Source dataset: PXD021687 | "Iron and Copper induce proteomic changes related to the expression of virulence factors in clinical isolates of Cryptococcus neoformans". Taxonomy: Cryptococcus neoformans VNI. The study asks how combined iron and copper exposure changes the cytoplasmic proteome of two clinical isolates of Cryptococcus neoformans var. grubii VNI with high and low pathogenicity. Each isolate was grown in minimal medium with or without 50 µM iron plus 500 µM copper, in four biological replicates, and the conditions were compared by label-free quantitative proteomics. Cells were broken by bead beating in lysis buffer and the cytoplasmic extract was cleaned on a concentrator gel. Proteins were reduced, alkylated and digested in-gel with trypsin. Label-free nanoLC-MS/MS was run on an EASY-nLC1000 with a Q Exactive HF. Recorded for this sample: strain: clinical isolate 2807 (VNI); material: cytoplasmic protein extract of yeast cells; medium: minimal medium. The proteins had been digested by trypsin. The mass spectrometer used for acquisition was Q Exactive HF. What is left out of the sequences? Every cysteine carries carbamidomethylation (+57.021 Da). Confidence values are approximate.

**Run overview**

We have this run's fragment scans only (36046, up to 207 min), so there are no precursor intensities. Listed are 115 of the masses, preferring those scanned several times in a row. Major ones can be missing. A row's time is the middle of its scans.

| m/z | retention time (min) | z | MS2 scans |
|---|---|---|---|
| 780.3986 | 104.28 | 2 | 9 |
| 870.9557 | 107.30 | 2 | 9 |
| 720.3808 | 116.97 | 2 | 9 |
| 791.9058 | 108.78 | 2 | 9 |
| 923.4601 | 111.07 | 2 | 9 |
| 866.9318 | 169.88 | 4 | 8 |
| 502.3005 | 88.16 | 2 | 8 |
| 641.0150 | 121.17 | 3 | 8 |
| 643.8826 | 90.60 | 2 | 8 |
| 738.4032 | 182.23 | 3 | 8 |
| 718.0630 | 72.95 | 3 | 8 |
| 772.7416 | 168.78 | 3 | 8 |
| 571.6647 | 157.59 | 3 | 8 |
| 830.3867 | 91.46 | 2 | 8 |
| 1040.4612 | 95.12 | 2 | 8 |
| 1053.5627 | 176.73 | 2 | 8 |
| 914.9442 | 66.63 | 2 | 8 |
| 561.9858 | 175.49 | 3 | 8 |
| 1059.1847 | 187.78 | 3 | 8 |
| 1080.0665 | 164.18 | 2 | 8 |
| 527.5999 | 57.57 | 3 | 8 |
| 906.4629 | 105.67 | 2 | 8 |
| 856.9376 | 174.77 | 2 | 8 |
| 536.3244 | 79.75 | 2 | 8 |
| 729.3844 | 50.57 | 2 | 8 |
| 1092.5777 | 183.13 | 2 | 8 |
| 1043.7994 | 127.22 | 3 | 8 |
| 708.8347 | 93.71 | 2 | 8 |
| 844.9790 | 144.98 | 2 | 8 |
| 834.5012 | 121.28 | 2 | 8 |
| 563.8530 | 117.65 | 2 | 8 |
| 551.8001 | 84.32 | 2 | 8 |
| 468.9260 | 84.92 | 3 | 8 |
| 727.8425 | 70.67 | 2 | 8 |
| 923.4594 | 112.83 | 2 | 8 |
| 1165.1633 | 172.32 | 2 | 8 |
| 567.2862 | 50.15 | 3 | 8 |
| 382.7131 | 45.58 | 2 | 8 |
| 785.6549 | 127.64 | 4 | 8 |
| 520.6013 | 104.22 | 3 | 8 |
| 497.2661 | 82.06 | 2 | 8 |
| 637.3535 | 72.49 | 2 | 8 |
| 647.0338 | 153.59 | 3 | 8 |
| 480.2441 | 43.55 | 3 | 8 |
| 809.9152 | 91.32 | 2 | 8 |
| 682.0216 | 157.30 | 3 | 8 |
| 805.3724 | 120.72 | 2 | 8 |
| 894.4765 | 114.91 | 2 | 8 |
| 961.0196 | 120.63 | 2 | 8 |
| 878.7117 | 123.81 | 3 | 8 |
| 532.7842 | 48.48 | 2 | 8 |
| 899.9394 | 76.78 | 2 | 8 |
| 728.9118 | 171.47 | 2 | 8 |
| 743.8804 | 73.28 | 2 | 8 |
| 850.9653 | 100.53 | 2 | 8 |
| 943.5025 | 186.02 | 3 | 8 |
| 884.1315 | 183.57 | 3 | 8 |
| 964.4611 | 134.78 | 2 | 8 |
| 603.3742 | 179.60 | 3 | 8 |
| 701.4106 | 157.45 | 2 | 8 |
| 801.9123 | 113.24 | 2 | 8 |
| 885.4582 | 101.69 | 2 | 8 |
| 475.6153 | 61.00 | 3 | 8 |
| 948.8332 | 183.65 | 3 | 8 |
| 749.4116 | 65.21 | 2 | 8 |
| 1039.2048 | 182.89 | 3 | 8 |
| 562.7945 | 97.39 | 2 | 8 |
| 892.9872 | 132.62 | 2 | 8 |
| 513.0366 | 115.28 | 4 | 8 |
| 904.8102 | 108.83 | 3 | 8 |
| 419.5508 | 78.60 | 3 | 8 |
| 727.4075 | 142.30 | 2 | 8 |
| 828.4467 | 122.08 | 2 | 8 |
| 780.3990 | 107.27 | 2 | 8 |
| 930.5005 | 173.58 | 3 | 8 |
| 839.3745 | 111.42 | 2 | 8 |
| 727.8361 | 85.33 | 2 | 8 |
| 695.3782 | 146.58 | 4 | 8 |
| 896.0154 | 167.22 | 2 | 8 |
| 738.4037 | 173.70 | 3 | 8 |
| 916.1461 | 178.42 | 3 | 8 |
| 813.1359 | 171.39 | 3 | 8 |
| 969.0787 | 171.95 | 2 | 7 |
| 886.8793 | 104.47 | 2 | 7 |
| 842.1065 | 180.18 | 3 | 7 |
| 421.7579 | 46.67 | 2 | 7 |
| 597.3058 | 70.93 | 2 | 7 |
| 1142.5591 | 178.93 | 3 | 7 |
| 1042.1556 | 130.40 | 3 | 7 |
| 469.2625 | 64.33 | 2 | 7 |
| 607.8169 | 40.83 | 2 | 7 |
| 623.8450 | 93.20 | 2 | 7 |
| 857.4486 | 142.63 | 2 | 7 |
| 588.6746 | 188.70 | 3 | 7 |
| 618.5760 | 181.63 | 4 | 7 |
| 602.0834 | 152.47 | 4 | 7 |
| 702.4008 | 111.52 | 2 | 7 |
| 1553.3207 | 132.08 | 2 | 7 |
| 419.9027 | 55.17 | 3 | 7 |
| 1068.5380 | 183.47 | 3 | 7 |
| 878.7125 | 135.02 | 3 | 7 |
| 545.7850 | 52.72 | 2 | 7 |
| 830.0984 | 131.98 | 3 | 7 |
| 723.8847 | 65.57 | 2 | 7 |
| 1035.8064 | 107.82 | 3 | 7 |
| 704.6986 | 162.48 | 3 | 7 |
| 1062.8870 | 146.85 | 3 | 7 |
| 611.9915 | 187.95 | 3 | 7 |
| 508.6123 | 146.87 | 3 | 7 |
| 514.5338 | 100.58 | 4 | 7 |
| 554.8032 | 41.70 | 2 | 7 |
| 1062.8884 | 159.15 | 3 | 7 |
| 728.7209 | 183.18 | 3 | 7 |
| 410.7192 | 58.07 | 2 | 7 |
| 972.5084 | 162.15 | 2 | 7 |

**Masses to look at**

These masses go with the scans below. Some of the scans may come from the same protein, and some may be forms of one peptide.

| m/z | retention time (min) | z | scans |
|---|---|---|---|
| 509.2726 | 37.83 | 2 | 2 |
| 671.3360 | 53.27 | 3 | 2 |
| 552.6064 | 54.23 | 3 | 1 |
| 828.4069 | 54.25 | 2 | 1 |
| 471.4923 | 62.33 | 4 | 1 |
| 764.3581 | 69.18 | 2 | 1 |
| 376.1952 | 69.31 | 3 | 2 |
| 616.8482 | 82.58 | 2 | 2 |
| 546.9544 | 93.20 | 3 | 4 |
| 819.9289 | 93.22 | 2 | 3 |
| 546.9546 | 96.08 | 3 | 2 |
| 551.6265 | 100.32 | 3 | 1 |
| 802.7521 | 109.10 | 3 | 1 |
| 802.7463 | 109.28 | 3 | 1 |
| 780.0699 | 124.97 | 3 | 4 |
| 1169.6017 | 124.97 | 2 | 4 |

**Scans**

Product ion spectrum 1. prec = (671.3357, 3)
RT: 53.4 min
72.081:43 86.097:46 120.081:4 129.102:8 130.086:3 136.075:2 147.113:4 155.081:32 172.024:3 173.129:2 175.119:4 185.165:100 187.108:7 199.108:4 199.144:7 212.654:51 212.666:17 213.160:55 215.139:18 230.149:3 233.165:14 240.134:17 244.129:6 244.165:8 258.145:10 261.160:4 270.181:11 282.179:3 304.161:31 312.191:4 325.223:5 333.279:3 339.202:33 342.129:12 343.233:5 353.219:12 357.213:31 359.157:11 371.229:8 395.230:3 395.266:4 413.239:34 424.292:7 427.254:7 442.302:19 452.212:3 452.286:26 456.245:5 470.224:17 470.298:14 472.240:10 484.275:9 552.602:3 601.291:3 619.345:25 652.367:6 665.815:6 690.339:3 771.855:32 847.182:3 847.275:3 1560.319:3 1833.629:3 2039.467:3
Matched peaks: 72.081 [immonium V], 86.097 [immonium L/I], 155.081 [internal PG], 175.119 [y1], 185.165 [a2], 213.160 [b2], 230.149 [internal EK-CO], 240.134 [internal EK-H2O], 258.145 [internal EK], 270.181 [b3], 304.161 [y2], 339.202 [b4-H2O], 342.129 [internal PDE], 357.213 [b4], 371.229 [internal LGSI], 442.302 [a5], 452.286 [b5-H2O], 470.224 [internal PDEK], 470.298 [b5], 601.291 [y11²⁺], 665.815 [y12²⁺], 690.339 [y6], 771.855 [y14²⁺]
Candidate: VLGSIPDEKPGNDATVDER
Estimated confidence: firm
From: Endothelin-converting enzyme (CNAG_03935, J9VP38)

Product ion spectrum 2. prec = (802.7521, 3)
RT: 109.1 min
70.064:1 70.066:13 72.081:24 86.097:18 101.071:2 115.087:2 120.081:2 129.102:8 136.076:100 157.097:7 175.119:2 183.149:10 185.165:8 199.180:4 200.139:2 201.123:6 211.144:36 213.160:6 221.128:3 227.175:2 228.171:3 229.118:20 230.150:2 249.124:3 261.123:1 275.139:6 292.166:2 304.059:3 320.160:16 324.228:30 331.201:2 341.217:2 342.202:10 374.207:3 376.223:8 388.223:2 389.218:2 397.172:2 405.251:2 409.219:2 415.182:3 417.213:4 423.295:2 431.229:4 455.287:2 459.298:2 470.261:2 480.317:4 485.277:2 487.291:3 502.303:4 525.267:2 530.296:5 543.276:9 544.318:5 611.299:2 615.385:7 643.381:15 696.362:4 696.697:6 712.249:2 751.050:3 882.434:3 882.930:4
Matched peaks: 70.066 [immonium P], 72.081 [immonium V], 86.097 [immonium L/I], 129.102 [a2], 136.076 [immonium Y], 157.097 [b2], 175.119 [y1], 183.149 [internal PL-CO], 199.180 [internal LL-CO], 201.123 [internal SL], 211.144 [internal PL], 227.175 [internal LL], 230.150 [internal TK], 261.123 [internal YP], 292.166 [a3], 320.160 [b3], 324.228 [internal PLL], 374.207 [internal YPL], 389.218 [a4], 409.219 [y3], 415.182 [internal PDTT], 417.213 [b4], 431.229 [internal GYPL], 487.291 [internal YPLL], 502.303 [a5], 530.296 [b5], 543.276 [internal PDTTK], 611.299 [y10²⁺], 615.385 [a6], 643.381 [b6], 696.362 [y18³⁺], 696.697 [y18³⁺ M+1], 882.434 [y15²⁺], 882.930 [y15²⁺ M+1]
Candidate: VGYPLLPDTTKPESLEAWYAR
Estimated confidence: good
From: Endothelin-converting enzyme (CNAG_03935, J9VP38)

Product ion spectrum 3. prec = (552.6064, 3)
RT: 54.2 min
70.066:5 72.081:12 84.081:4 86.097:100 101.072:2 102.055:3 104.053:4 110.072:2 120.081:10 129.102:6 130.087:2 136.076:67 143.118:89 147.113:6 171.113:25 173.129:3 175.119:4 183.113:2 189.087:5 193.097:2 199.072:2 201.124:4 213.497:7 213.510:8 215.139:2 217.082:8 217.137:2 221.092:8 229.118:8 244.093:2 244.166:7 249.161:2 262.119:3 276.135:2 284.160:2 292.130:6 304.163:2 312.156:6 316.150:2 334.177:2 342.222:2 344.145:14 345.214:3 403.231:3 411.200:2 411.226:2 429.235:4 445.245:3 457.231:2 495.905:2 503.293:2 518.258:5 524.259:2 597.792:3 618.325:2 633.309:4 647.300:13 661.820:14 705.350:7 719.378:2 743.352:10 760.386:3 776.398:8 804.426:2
Matched peaks: 72.081 [immonium V], 84.081 [immonium K-NH3], 86.097 [immonium L/I], 102.055 [immonium E], 120.081 [immonium F], 129.102 [y1-H2O], 130.087 [y1-NH3], 136.076 [immonium Y], 143.118 [a2], 147.113 [y1], 171.113 [b2], 193.097 [internal YG-CO], 201.124 [internal EV-CO], 221.092 [internal YG], 229.118 [internal EV], 244.093 [internal NE], 262.119 [internal FN], 276.135 [internal GAF], 292.130 [internal YGA], 316.150 [internal EVS], 334.177 [b3], 495.905 [y13³⁺], 503.293 [y4], 524.259 [y9²⁺], 597.792 [y10²⁺], 618.325 [y5], 633.309 [y11²⁺], 661.820 [y12²⁺], 705.350 [y6], 743.352 [y13²⁺], 804.426 [y7]
Candidate: GLYGAFNEVSDNNKK
Estimated confidence: firm
From: Endothelin-converting enzyme (CNAG_03935, J9VP38)

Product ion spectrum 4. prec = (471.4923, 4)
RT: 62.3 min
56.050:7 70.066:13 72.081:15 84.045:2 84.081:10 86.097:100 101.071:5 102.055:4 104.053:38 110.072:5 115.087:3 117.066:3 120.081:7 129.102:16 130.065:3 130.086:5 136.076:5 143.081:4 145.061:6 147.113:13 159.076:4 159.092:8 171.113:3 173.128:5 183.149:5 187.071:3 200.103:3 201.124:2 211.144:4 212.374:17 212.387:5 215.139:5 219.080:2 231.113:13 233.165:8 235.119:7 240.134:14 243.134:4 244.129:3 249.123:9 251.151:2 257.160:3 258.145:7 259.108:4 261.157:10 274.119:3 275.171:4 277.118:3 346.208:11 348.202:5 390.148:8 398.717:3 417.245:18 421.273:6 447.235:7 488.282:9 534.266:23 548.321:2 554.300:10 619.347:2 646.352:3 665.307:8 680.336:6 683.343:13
Matched peaks: 70.066 [immonium P], 84.045 [immonium E-H2O], 84.081 [immonium K-NH3], 86.097 [immonium L/I], 101.071 [immonium Q], 102.055 [immonium E], 104.053 [immonium M], 110.072 [immonium H], 115.087 [internal AA-CO], 129.102 [y1-H2O], 130.086 [y1-NH3], 143.081 [internal AA], 147.113 [y1], 159.076 [internal SA], 159.092 [immonium W], 173.128 [internal IS-CO], 183.149 [a2], 200.103 [internal AQ], 201.124 [internal IS], 211.144 [b2], 235.119 [internal PH], 244.129 [internal DK], 251.151 [internal HI], 257.160 [y2-H2O], 258.145 [y2-NH3], 274.119 [internal SW], 275.171 [y2], 346.208 [y3], 348.202 [b3], 417.245 [y4], 488.282 [y5], 548.321 [b5], 646.352 [y7]
Candidate: LPHISWMDKESAAAAQK
Estimated confidence: firm
From: Endothelin-converting enzyme (CNAG_03935, J9VP38)

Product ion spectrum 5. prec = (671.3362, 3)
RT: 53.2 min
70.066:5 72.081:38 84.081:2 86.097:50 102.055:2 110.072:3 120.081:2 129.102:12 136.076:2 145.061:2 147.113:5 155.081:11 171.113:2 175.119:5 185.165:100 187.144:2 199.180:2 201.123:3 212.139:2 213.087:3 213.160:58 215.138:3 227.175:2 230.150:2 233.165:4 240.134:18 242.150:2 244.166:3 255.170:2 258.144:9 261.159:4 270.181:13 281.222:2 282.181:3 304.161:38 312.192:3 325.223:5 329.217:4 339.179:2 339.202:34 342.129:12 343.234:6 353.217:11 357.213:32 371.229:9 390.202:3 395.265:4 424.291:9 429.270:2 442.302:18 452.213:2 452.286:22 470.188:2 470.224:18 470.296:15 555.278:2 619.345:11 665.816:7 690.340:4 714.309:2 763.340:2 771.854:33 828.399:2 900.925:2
The same precursor as scan 1 and at about the same time. The peaks in common include scan 1's b3, b4, b5, y1, y2, y6, y12²⁺ and y14²⁺.
Matched peaks: 70.066 [immonium P], 72.081 [immonium V], 84.081 [immonium K-NH3], 86.097 [immonium L/I], 102.055 [immonium E], 145.061 [internal GS], 155.081 [internal PG], 171.113 [internal LG], 175.119 [y1], 185.165 [a2], 201.123 [internal SI], 213.087 [internal PD], 213.160 [b2], 230.150 [internal EK-CO], 240.134 [internal EK-H2O], 258.144 [internal EK], 270.181 [b3], 304.161 [y2], 329.217 [a4], 339.202 [b4-H2O], 342.129 [internal PDE], 357.213 [b4], 371.229 [internal LGSI], 442.302 [a5], 452.286 [b5-H2O], 470.224 [internal PDEK], 470.296 [b5], 665.816 [y12²⁺], 690.340 [y6], 763.340 [y14-NH3²⁺], 771.854 [y14²⁺], 828.399 [y15²⁺]
Candidate: VLGSIPDEKPGNDATVDER
Estimated confidence: good
From: Endothelin-converting enzyme (CNAG_03935, J9VP38)

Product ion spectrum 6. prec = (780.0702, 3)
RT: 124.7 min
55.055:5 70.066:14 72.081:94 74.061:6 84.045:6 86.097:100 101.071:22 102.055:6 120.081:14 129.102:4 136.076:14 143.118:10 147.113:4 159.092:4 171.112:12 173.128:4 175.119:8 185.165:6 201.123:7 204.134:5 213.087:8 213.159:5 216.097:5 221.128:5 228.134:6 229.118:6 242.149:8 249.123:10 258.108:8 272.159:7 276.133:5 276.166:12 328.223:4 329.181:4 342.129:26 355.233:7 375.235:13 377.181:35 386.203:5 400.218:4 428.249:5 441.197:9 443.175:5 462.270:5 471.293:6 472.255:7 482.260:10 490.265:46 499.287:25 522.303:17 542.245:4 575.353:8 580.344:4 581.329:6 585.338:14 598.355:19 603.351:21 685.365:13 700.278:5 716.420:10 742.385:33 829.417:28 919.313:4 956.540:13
Matched peaks: 70.066 [immonium P], 72.081 [immonium V], 74.061 [immonium T], 84.045 [immonium E-H2O], 86.097 [immonium L/I], 101.071 [immonium Q], 102.055 [immonium E], 120.081 [immonium F], 136.076 [immonium Y], 143.118 [a2], 171.112 [b2], 173.128 [internal VT-CO], 175.119 [y1], 185.165 [internal LV-CO], 201.123 [internal VT], 213.087 [internal PD], 213.159 [internal LV], 216.097 [internal TN], 228.134 [internal NL], 229.118 [internal VE], 258.108 [internal EQ], 272.159 [b3], 276.166 [y2], 329.181 [internal TNL], 342.129 [internal PDE], 375.235 [y3], 386.203 [b4], 428.249 [internal VTNL], 441.197 [internal PDEV], 443.175 [internal TPDE], 471.293 [a5], 482.260 [b5-NH3], 499.287 [b5], 522.303 [y4], 580.344 [b6-H2O], 581.329 [b6-NH3], 598.355 [b6], 685.365 [y5], 742.385 [y6], 829.417 [y7]
Candidate: AVTNLVEQTPDEVLSGYFVTR
Estimated confidence: firm
From: Endothelin-converting enzyme (CNAG_03935, J9VP38)

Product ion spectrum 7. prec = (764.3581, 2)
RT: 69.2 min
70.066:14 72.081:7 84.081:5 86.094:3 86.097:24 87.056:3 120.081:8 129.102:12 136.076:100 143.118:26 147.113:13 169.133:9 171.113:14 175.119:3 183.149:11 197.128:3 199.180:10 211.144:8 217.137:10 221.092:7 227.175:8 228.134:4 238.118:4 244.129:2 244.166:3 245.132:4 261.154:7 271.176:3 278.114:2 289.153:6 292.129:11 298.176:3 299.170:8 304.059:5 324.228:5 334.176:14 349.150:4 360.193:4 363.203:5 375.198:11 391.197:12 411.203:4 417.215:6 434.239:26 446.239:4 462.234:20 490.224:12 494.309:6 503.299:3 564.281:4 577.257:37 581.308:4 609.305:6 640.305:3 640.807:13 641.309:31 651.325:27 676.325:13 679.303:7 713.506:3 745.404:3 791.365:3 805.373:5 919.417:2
Relative to scan 3, this peptide measures about 128.10 Da lighter. The peaks in common include scan 3's b2, b3 and y1. Moved by the same mass, divided by the ion's charge: scan 3's y4 to 375.198 (y3 here), y5 to 490.224 (y4 here), y6 to 577.257 (y5 here), y7 to 676.325 (y6 here), y13²⁺ to 679.303 (y12²⁺ here).
Matched peaks: 72.081 [immonium V], 84.081 [immonium K-NH3], 86.097 [immonium L/I], 87.056 [immonium N], 120.081 [immonium F], 129.102 [y1-H2O], 136.076 [immonium Y], 143.118 [a2], 147.113 [y1], 171.113 [b2], 221.092 [internal YG], 244.129 [y2-NH3], 261.154 [y2], 292.129 [internal YGA], 334.176 [b3], 363.203 [a4], 375.198 [y3], 391.197 [b4], 434.239 [a5], 462.234 [b5], 490.224 [y4], 577.257 [y5], 581.308 [a6], 609.305 [b6], 676.325 [y6], 679.303 [y12²⁺], 805.373 [y7], 919.417 [y8]
Candidate: GLYGAFNEVSDNNK
Estimated confidence: firm
From: Endothelin-converting enzyme (CNAG_03935, J9VP38)

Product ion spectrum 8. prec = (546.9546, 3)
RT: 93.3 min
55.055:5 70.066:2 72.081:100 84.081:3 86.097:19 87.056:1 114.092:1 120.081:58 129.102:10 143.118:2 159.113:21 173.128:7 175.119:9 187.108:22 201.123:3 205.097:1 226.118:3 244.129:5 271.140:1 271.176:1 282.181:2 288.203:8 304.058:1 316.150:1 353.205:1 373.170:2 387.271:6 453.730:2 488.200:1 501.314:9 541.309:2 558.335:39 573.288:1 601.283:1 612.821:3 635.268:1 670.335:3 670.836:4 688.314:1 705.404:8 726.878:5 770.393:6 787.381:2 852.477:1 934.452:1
Matched peaks: 72.081 [immonium V], 84.081 [immonium K-NH3], 86.097 [immonium L/I], 87.056 [immonium N], 120.081 [immonium F], 159.113 [a2], 173.128 [internal SI-CO], 175.119 [y1], 187.108 [b2], 201.123 [internal SI], 205.097 [internal FG], 244.129 [internal DK], 271.140 [internal GNV], 271.176 [y2-NH3], 282.181 [b3-H2O], 288.203 [y2], 316.150 [internal SID], 353.205 [y6²⁺], 373.170 [internal DKE], 387.271 [y3], 488.200 [internal DKED], 501.314 [y4], 541.309 [y5-NH3], 558.335 [y5], 612.821 [y10²⁺], 670.335 [y11²⁺], 670.836 [y11²⁺ M+1], 705.404 [y6], 726.878 [y12²⁺], 770.393 [y13²⁺], 787.381 [b7], 852.477 [y7], 934.452 [b8]
Candidate: VSIDKEDFFGNVLR
Estimated confidence: firm
From: Endothelin-converting enzyme (CNAG_03935, J9VP38)

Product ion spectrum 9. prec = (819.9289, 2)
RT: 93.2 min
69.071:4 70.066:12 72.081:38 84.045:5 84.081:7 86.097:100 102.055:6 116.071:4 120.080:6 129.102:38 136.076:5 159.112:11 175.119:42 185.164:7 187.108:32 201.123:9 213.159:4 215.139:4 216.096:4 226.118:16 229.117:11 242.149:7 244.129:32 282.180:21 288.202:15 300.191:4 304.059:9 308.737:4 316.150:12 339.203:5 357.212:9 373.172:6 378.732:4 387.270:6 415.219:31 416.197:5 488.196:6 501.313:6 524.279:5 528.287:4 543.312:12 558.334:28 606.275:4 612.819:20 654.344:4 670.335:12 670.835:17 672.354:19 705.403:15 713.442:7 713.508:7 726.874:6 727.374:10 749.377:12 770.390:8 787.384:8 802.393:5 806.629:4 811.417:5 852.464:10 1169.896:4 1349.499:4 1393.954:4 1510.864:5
The same neutral mass as scan 8, at another charge and at about the same time. Recurring here: that scan's y4, y5, y6, y7, y10²⁺, y11²⁺, y12²⁺ and y13²⁺.
Matched peaks: 72.081 [immonium V], 84.045 [immonium E-H2O], 84.081 [immonium K-NH3], 86.097 [immonium L/I], 102.055 [immonium E], 120.080 [immonium F], 159.112 [a2], 175.119 [y1], 185.164 [internal VL-CO], 187.108 [b2], 201.123 [internal SI], 213.159 [internal VL], 229.117 [internal ID], 244.129 [internal DK], 282.180 [b3-H2O], 288.202 [y2], 300.191 [b3], 316.150 [internal SID], 357.212 [internal IDK], 373.172 [internal DKE], 387.270 [y3], 415.219 [b4], 488.196 [internal DKED], 501.313 [y4], 543.312 [b5], 558.334 [y5], 612.819 [y10²⁺], 654.344 [b6-H2O], 670.335 [y11²⁺], 670.835 [y11²⁺ M+1], 672.354 [b6], 705.403 [y6], 726.874 [y12²⁺], 727.374 [y12²⁺ M+1], 770.390 [y13²⁺], 787.384 [b7], 811.417 [precursor-NH3²⁺], 852.464 [y7]
Candidate: VSIDKEDFFGNVLR
Estimated confidence: firm
From: Endothelin-converting enzyme (CNAG_03935, J9VP38)

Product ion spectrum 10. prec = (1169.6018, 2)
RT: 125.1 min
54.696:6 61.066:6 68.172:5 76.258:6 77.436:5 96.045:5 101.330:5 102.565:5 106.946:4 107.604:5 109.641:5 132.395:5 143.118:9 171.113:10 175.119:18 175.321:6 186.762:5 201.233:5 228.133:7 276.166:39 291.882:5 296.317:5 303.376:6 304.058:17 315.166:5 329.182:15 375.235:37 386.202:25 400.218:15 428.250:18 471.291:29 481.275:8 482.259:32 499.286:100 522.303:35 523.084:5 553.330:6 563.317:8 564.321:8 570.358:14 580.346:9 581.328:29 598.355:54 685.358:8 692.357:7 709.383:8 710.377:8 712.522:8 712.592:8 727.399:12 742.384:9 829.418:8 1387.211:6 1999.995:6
Same neutral mass as scan 6, at another charge and at about the same time. The peaks in common include scan 6's b5, b6, y1, y2, y3, y4, y6 and y7.
Matched peaks: 143.118 [a2], 171.113 [b2], 175.119 [y1], 228.133 [internal NL], 276.166 [y2], 315.166 [internal VTN], 329.182 [internal TNL], 375.235 [y3], 386.202 [b4], 428.250 [internal VTNL], 471.291 [a5], 481.275 [b5-H2O], 482.259 [b5-NH3], 499.286 [b5], 522.303 [y4], 570.358 [a6], 580.346 [b6-H2O], 581.328 [b6-NH3], 598.355 [b6], 709.383 [b7-H2O], 710.377 [b7-NH3], 727.399 [b7], 742.384 [y6], 829.418 [y7]
Candidate: AVTNLVEQTPDEVLSGYFVTR
Estimated confidence: firm
From: Endothelin-converting enzyme (CNAG_03935, J9VP38)

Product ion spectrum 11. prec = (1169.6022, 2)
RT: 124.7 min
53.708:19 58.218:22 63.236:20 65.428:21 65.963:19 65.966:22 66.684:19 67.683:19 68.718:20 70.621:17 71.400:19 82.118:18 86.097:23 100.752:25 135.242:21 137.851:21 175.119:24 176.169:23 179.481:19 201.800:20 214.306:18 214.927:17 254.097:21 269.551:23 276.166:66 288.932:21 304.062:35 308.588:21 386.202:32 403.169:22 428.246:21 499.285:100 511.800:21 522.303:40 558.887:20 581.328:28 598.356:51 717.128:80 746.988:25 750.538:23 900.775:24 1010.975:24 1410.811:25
The same precursor as scan 10 and at about the same time. The peaks in common include scan 10's b4, b5, b6, y1, y2 and y4.
Matched peaks: 86.097 [immonium L/I], 175.119 [y1], 276.166 [y2], 386.202 [b4], 499.285 [b5], 522.303 [y4], 581.328 [b6-NH3], 598.356 [b6]
Candidate: AVTNLVEQTPDEVLSGYFVTR
Estimated confidence: good
From: Endothelin-converting enzyme (CNAG_03935, J9VP38)

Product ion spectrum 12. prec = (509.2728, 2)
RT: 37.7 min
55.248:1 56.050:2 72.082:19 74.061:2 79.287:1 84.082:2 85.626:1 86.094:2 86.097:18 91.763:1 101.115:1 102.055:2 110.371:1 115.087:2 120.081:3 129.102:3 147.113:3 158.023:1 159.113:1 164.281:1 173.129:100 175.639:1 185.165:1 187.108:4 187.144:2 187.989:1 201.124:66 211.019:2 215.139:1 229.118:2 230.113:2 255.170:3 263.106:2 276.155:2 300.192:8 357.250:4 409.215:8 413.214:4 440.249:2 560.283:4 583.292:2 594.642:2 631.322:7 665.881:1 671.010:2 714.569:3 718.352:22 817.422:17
Matched peaks: 72.082 [immonium V], 84.082 [immonium K-NH3], 86.097 [immonium L/I], 102.055 [immonium E], 120.081 [immonium F], 129.102 [y1-H2O], 147.113 [y1], 159.113 [internal VS-CO], 173.129 [a2], 187.108 [internal VS], 201.124 [b2], 276.155 [y2], 300.192 [b3], 409.215 [y7²⁺], 413.214 [y3], 440.249 [b5-H2O], 560.283 [y4], 631.322 [y5], 718.352 [y6], 817.422 [y7]
Candidate: SIVSAFHEK
Estimated confidence: firm
From: Endothelin-converting enzyme (CNAG_03935, J9VP38)

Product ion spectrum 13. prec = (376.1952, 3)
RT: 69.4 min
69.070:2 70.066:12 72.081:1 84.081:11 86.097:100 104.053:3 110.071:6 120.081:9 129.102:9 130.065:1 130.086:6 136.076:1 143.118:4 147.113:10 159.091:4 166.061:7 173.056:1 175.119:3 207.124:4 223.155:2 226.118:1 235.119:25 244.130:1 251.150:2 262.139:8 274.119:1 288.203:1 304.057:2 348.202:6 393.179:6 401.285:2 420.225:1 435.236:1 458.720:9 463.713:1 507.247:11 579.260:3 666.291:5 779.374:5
Matched peaks: 70.066 [immonium P], 84.081 [immonium K-NH3], 86.097 [immonium L/I], 104.053 [immonium M], 110.071 [immonium H], 129.102 [y1-H2O], 130.086 [y1-NH3], 147.113 [y1], 159.091 [immonium W], 207.124 [internal PH-CO], 223.155 [internal HI-CO], 235.119 [internal PH], 244.130 [y2-H2O], 251.150 [internal HI], 262.139 [y2], 274.119 [internal SW], 348.202 [b3], 393.179 [y3], 435.236 [internal PHIS], 458.720 [y7²⁺], 507.247 [y8²⁺], 579.260 [y4], 666.291 [y5], 779.374 [y6]
Candidate: LPHISWMDK
Estimated confidence: firm
From: Endothelin-converting enzyme (CNAG_03935, J9VP38)

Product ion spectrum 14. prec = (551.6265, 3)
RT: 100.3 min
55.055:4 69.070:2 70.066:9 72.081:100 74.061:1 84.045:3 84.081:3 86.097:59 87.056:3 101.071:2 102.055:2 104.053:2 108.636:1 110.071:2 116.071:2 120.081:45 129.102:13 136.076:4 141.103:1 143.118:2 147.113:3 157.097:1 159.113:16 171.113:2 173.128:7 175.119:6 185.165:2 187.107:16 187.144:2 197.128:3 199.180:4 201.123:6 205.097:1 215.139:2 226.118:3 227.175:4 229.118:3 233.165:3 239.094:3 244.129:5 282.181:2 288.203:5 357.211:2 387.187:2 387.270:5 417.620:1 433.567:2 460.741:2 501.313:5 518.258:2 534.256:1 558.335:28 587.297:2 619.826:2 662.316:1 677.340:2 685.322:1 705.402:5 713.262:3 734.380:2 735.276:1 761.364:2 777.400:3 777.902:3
Against scan 9, the neutral mass is about 14.01 Da heavier. The peaks in common include that scan's b2, y1, y2, y3, y4, y5 and y6. Shifted by that mass, divided by the ion's charge: that scan's y10²⁺ to 619.826, y11²⁺ to 677.340, y13²⁺ to 777.400.
Matched peaks: 72.081 [immonium V], 84.081 [immonium K-NH3], 86.097 [immonium L/I], 87.056 [immonium N], 120.081 [immonium F], 159.113 [a2], 173.128 [internal SI-CO], 175.119 [y1], 187.107 [b2], 201.123 [internal SI], 205.097 [internal FG], 229.118 [internal ID], 244.129 [internal DK], 282.181 [b3-H2O], 288.203 [y2], 357.211 [internal IDK], 387.187 [internal DKE[+14.0157]], 387.270 [y3], 501.313 [y4], 534.256 [internal KE[+14.0157]DF], 558.335 [y5], 619.826 [y10²⁺], 677.340 [y11²⁺], 705.402 [y6], 777.400 [y13²⁺], 777.902 [y13²⁺ M+1]
Candidate: VSIDKE[+14.0157]DFFGNVLR
Estimated confidence: fair
Alternative assignments: VSIDKED[+14.0157]FFGNVLR, speculative
From: Endothelin-converting enzyme (CNAG_03935, J9VP38)

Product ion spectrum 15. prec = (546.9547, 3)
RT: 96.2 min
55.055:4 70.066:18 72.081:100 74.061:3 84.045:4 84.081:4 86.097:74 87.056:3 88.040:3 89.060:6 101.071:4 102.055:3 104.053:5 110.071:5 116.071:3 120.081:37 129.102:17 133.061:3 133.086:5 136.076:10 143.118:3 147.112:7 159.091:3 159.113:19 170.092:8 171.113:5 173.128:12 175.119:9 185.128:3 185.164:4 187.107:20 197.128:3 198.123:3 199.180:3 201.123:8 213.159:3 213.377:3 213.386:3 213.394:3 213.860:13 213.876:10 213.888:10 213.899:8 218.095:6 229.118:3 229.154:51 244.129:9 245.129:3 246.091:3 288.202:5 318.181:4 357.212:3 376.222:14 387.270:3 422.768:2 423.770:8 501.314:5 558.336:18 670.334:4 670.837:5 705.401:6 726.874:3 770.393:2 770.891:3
The same precursor as scan 8, but 3 min later. Shared peaks include scan 8's y2, y3, y4, y5, y6, y11²⁺, y12²⁺ and y13²⁺.
Matched peaks: 72.081 [immonium V], 84.045 [immonium E-H2O], 84.081 [immonium K-NH3], 86.097 [immonium L/I], 87.056 [immonium N], 88.040 [immonium D], 102.055 [immonium E], 120.081 [immonium F], 159.113 [a2], 173.128 [internal SI-CO], 175.119 [y1], 185.164 [internal VL-CO], 187.107 [b2], 201.123 [internal SI], 213.159 [internal VL], 229.118 [internal ID], 244.129 [internal DK], 288.202 [y2], 357.212 [internal IDK], 387.270 [y3], 501.314 [y4], 558.336 [y5], 670.334 [y11²⁺], 670.837 [y11²⁺ M+1], 705.401 [y6], 726.874 [y12²⁺], 770.393 [y13²⁺], 770.891 [y13²⁺ M+1]
Candidate: VSIDKEDFFGNVLR
Estimated confidence: firm
From: Endothelin-converting enzyme (CNAG_03935, J9VP38)

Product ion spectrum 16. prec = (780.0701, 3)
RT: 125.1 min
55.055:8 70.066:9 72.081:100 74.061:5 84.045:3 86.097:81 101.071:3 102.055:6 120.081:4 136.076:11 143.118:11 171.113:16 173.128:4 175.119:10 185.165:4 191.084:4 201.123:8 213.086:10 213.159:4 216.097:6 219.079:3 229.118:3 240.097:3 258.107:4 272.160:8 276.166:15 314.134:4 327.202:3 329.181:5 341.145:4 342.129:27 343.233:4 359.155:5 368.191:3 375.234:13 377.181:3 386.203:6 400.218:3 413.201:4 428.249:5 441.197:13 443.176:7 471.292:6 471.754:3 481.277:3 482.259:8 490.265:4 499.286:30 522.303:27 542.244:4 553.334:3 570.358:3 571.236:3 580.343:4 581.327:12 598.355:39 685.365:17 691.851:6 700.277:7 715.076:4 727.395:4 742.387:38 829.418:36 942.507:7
The same precursor as scan 6 and at about the same time. Recurring here: that scan's b6, y1, y2, y3, y4, y5, y6 and y7.
Matched peaks: 70.066 [immonium P], 72.081 [immonium V], 74.061 [immonium T], 84.045 [immonium E-H2O], 86.097 [immonium L/I], 101.071 [immonium Q], 102.055 [immonium E], 120.081 [immonium F], 136.076 [immonium Y], 143.118 [a2], 171.113 [b2], 173.128 [internal VT-CO], 175.119 [y1], 185.165 [internal LV-CO], 201.123 [internal VT], 213.086 [internal PD], 213.159 [internal LV], 216.097 [internal TN], 229.118 [internal VE], 240.097 [internal EQ-H2O], 258.107 [internal EQ], 272.160 [b3], 276.166 [y2], 314.134 [internal TPD], 327.202 [internal NLV], 329.181 [internal TNL], 341.145 [internal EQT-H2O], 342.129 [internal PDE], 359.155 [internal EQT], 368.191 [b4-H2O], 375.234 [y3], 386.203 [b4], 428.249 [internal VTNL], 441.197 [internal PDEV], 443.176 [internal TPDE], 471.292 [a5], 471.754 [y8²⁺], 481.277 [b5-H2O], 482.259 [b5-NH3], 499.286 [b5], 522.303 [y4], 570.358 [a6], 580.343 [b6-H2O], 581.327 [b6-NH3], 598.355 [b6], 685.365 [y5], 691.851 [y12²⁺], 727.395 [b7], 742.387 [y6], 829.418 [y7], 942.507 [y8]
Candidate: AVTNLVEQTPDEVLSGYFVTR
Estimated confidence: firm
From: Endothelin-converting enzyme (CNAG_03935, J9VP38)

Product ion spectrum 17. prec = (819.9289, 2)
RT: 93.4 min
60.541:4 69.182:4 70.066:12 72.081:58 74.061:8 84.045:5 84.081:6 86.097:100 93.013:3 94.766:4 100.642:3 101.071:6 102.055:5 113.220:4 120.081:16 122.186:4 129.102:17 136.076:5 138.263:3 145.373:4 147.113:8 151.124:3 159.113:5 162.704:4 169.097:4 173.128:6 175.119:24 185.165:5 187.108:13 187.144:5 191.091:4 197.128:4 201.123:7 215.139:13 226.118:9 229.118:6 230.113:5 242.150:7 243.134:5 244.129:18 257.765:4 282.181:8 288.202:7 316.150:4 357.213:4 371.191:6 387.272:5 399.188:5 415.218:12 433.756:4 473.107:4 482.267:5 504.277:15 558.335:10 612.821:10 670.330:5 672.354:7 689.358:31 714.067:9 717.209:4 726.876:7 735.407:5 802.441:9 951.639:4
The same precursor as scan 9 and at about the same time. Recurring here: that scan's b6, y1, y2, y3, y5, y10²⁺, y11²⁺ and y12²⁺.
Matched peaks: 72.081 [immonium V], 84.045 [immonium E-H2O], 84.081 [immonium K-NH3], 86.097 [immonium L/I], 102.055 [immonium E], 120.081 [immonium F], 159.113 [a2], 169.097 [b2-H2O], 173.128 [internal SI-CO], 175.119 [y1], 187.108 [b2], 201.123 [internal SI], 229.118 [internal ID], 244.129 [internal DK], 282.181 [b3-H2O], 288.202 [y2], 316.150 [internal SID], 357.213 [internal IDK], 387.272 [y3], 415.218 [b4], 558.335 [y5], 612.821 [y10²⁺], 670.330 [y11²⁺], 672.354 [b6], 726.876 [y12²⁺]
Candidate: VSIDKEDFFGNVLR
Estimated confidence: firm
From: Endothelin-converting enzyme (CNAG_03935, J9VP38)

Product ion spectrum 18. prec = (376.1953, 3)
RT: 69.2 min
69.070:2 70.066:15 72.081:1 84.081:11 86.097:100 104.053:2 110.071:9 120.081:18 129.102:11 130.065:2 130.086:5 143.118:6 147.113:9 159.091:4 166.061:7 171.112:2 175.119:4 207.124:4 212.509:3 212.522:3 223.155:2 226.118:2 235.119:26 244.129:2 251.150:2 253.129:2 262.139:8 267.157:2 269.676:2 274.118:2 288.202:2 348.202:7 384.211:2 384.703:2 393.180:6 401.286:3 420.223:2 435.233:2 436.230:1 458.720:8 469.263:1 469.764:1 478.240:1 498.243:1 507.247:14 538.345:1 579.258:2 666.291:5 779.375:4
Same precursor as scan 13 and at about the same time. Recurring here: scan 13's y1, y2, y3, y4, y5, y6, y7²⁺ and y8²⁺.
Matched peaks: 70.066 [immonium P], 84.081 [immonium K-NH3], 86.097 [immonium L/I], 104.053 [immonium M], 110.071 [immonium H], 129.102 [y1-H2O], 130.086 [y1-NH3], 147.113 [y1], 159.091 [immonium W], 207.124 [internal PH-CO], 223.155 [internal HI-CO], 235.119 [internal PH], 244.129 [y2-H2O], 251.150 [internal HI], 262.139 [y2], 274.118 [internal SW], 348.202 [b3], 393.180 [y3], 435.233 [internal PHIS], 458.720 [y7²⁺], 498.243 [y8-H2O²⁺], 507.247 [y8²⁺], 579.258 [y4], 666.291 [y5], 779.375 [y6]
Candidate: LPHISWMDK
Estimated confidence: firm
From: Endothelin-converting enzyme (CNAG_03935, J9VP38)

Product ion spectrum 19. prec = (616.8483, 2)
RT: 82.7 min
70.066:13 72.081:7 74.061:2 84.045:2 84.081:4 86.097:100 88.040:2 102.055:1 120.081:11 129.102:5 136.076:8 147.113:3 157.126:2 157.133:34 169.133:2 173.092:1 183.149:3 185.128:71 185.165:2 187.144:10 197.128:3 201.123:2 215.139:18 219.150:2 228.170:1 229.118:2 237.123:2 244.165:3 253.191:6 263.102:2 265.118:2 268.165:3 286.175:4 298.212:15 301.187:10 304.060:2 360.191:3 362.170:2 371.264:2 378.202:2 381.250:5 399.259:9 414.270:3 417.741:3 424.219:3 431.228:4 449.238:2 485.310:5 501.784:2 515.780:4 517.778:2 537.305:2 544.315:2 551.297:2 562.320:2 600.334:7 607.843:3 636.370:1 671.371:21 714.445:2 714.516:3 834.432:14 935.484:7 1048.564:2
Matched peaks: 70.066 [immonium P], 74.061 [immonium T], 84.081 [immonium K-NH3], 86.097 [immonium L/I], 88.040 [immonium D], 129.102 [y1-H2O], 136.076 [immonium Y], 147.113 [y1], 157.133 [a2], 185.128 [b2], 187.144 [internal LT-CO], 197.128 [internal LT-H2O], 215.139 [internal LT], 237.123 [internal TY-CO], 244.165 [y2], 265.118 [internal TY], 268.165 [internal LGP], 286.175 [internal ALT], 298.212 [b3], 301.187 [y3], 360.191 [internal LTY-H2O], 371.264 [a4], 378.202 [internal LTY], 381.250 [b4-H2O], 399.259 [b4], 414.270 [y4], 449.238 [internal ALTY], 485.310 [y5], 515.780 [y10-H2O²⁺], 544.315 [b5-H2O], 551.297 [y11-H2O²⁺], 562.320 [b5], 600.334 [y6], 607.843 [precursor-H2O²⁺], 671.371 [y7], 834.432 [y8], 935.484 [y9], 1048.564 [y10]
Candidate: LALTYADALGPK
Estimated confidence: firm
From: Endothelin-converting enzyme (CNAG_03935, J9VP38)

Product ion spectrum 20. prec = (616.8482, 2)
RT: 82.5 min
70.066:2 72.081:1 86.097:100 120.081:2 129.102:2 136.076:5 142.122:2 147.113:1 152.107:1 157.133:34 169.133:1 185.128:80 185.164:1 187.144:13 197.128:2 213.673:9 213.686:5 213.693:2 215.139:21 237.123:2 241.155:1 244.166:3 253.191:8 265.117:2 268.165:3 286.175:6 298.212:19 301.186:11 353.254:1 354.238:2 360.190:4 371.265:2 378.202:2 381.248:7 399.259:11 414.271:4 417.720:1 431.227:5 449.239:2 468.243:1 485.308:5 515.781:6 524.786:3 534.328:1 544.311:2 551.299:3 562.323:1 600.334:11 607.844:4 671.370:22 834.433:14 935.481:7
The same precursor as scan 19 and at about the same time. The peaks in common include scan 19's y2, y3, y4, y5, y6, y7, y8 and y9.
Matched peaks: 70.066 [immonium P], 86.097 [immonium L/I], 129.102 [y1-H2O], 136.076 [immonium Y], 147.113 [y1], 157.133 [a2], 185.128 [b2], 187.144 [internal LT-CO], 197.128 [internal LT-H2O], 215.139 [internal LT], 237.123 [internal TY-CO], 244.166 [y2], 265.117 [internal TY], 268.165 [internal LGP], 286.175 [internal ALT], 298.212 [b3], 301.186 [y3], 360.190 [internal LTY-H2O], 371.265 [a4], 378.202 [internal LTY], 381.248 [b4-H2O], 399.259 [b4], 414.271 [y4], 417.720 [y8²⁺], 449.239 [internal ALTY], 468.243 [y9²⁺], 485.308 [y5], 515.781 [y10-H2O²⁺], 524.786 [y10²⁺], 534.328 [a5], 544.311 [b5-H2O], 551.299 [y11-H2O²⁺], 562.323 [b5], 600.334 [y6], 607.844 [precursor-H2O²⁺], 671.370 [y7], 834.433 [y8], 935.481 [y9]
Candidate: LALTYADALGPK
Estimated confidence: firm
From: Endothelin-converting enzyme (CNAG_03935, J9VP38)

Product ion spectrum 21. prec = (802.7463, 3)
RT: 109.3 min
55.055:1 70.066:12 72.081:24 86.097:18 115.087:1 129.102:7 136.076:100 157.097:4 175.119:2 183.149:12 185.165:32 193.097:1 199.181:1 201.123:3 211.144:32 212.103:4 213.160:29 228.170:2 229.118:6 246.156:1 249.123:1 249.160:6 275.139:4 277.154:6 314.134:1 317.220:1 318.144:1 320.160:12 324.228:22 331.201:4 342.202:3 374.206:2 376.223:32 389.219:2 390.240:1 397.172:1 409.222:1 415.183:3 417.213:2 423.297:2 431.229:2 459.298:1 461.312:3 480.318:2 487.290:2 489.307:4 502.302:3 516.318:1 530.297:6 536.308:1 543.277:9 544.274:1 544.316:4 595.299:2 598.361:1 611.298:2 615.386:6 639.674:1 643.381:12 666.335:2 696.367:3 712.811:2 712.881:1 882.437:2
The same precursor as scan 2 and at about the same time. Shared peaks include scan 2's b4, b5, b6, y1, y3, y10²⁺, y15²⁺ and y18³⁺.
Matched peaks: 70.066 [immonium P], 72.081 [immonium V], 86.097 [immonium L/I], 129.102 [a2], 136.076 [immonium Y], 157.097 [b2], 175.119 [y1], 183.149 [internal PL-CO], 201.123 [internal SL], 211.144 [internal PL], 246.156 [y2], 314.134 [internal PDT], 318.144 [internal GYP], 320.160 [b3], 324.228 [internal PLL], 374.206 [internal YPL], 389.219 [a4], 409.222 [y3], 415.183 [internal PDTT], 417.213 [b4], 431.229 [internal GYPL], 487.290 [internal YPLL], 502.302 [a5], 530.297 [b5], 536.308 [internal PLLPD], 543.277 [internal PDTTK], 595.299 [y4], 611.298 [y10²⁺], 615.386 [a6], 643.381 [b6], 666.335 [y5], 696.367 [y18³⁺], 882.437 [y15²⁺]
Candidate: VGYPLLPDTTKPESLEAWYAR
Estimated confidence: firm
From: Endothelin-converting enzyme (CNAG_03935, J9VP38)

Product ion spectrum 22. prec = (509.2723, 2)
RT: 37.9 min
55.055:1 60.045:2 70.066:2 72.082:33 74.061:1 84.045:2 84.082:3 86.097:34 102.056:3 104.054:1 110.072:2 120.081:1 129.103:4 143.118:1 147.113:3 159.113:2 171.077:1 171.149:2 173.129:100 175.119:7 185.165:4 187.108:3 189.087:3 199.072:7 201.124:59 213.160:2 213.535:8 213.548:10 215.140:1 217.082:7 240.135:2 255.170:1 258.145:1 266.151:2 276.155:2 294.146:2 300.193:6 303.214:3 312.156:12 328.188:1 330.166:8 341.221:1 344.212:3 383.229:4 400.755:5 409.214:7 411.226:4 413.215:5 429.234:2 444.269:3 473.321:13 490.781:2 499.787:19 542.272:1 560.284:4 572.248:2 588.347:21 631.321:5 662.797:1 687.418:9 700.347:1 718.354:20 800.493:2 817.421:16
Same precursor as scan 12 and at about the same time. Shared peaks include scan 12's y1, y2, y3, y4, y5, y6, y7 and y7²⁺.
Matched peaks: 60.045 [a1], 72.082 [immonium V], 84.045 [immonium E-H2O], 84.082 [immonium K-NH3], 86.097 [immonium L/I], 102.056 [immonium E], 110.072 [immonium H], 120.081 [immonium F], 129.103 [y1-H2O], 147.113 [y1], 159.113 [internal VS-CO], 173.129 [a2], 185.165 [internal IV-CO], 187.108 [internal VS], 201.124 [b2], 213.160 [internal IV], 258.145 [y2-H2O], 276.155 [y2], 300.193 [b3], 409.214 [y7²⁺], 413.215 [y3], 542.272 [y4-H2O], 560.284 [y4], 631.321 [y5], 700.347 [y6-H2O], 718.354 [y6], 817.421 [y7]
Candidate: SIVSAFHEK
Estimated confidence: firm
From: Endothelin-converting enzyme (CNAG_03935, J9VP38)

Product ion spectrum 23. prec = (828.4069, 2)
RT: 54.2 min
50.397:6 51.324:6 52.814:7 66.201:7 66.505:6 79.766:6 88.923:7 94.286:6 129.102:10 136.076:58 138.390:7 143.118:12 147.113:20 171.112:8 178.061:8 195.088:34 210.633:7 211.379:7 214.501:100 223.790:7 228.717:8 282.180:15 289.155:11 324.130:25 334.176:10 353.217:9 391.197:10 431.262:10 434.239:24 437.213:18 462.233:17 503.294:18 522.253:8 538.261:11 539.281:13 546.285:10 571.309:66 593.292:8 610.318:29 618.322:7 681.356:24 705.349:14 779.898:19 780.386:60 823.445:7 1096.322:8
Same neutral mass as scan 3, in a different charge state and at about the same time. The peaks in common include scan 3's b2, b3, y1, y4, y5 and y6.
Matched peaks: 129.102 [y1-H2O], 136.076 [immonium Y], 143.118 [a2], 147.113 [y1], 171.112 [b2], 334.176 [b3], 391.197 [b4], 434.239 [a5], 462.233 [b5], 503.294 [y4], 618.322 [y5], 705.349 [y6]
Candidate: GLYGAFNEVSDNNKK
Estimated confidence: firm
From: Endothelin-converting enzyme (CNAG_03935, J9VP38)

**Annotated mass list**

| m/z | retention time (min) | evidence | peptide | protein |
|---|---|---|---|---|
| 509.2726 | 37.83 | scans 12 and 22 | SIVSAFHEK | Endothelin-converting enzyme (J9VP38) |
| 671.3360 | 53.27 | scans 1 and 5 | VLGSIPDEKPGNDATVDER | Endothelin-converting enzyme (J9VP38) |
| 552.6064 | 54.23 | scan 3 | GLYGAFNEVSDNNKK | Endothelin-converting enzyme (J9VP38) |
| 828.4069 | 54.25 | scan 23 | GLYGAFNEVSDNNKK | Endothelin-converting enzyme (J9VP38) |
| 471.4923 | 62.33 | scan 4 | LPHISWMDKESAAAAQK | Endothelin-converting enzyme (J9VP38) |
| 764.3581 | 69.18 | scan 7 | GLYGAFNEVSDNNK | Endothelin-converting enzyme (J9VP38) |
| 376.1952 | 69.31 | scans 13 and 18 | LPHISWMDK | Endothelin-converting enzyme (J9VP38) |
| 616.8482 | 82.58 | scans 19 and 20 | LALTYADALGPK | Endothelin-converting enzyme (J9VP38) |
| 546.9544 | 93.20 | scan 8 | VSIDKEDFFGNVLR | Endothelin-converting enzyme (J9VP38) |
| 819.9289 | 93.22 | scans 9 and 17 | VSIDKEDFFGNVLR | Endothelin-converting enzyme (J9VP38) |
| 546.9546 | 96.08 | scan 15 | VSIDKEDFFGNVLR | Endothelin-converting enzyme (J9VP38) |
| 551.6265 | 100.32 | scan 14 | VSIDKE[+14.0157]DFFGNVLR (site uncertain) | Endothelin-converting enzyme (J9VP38) |
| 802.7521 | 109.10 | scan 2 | VGYPLLPDTTKPESLEAWYAR | Endothelin-converting enzyme (J9VP38) |
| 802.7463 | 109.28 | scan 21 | VGYPLLPDTTKPESLEAWYAR | Endothelin-converting enzyme (J9VP38) |
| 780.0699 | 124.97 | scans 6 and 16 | AVTNLVEQTPDEVLSGYFVTR | Endothelin-converting enzyme (J9VP38) |
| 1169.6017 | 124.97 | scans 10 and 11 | AVTNLVEQTPDEVLSGYFVTR | Endothelin-converting enzyme (J9VP38) |

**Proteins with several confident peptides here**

- Scans 1, 2, 3, 4, 5, 6, 7, 8, 9, 10, 11, 12, 13, 14, 15, 16, 17, 18, 19, 20, 21, 22 and 23: 10 peptides of Endothelin-converting enzyme (CNAG_03935, J9VP38). These scans cover residues 160-174, 179-197, 513-545, 609-634 and 643-677 of its 917 residues.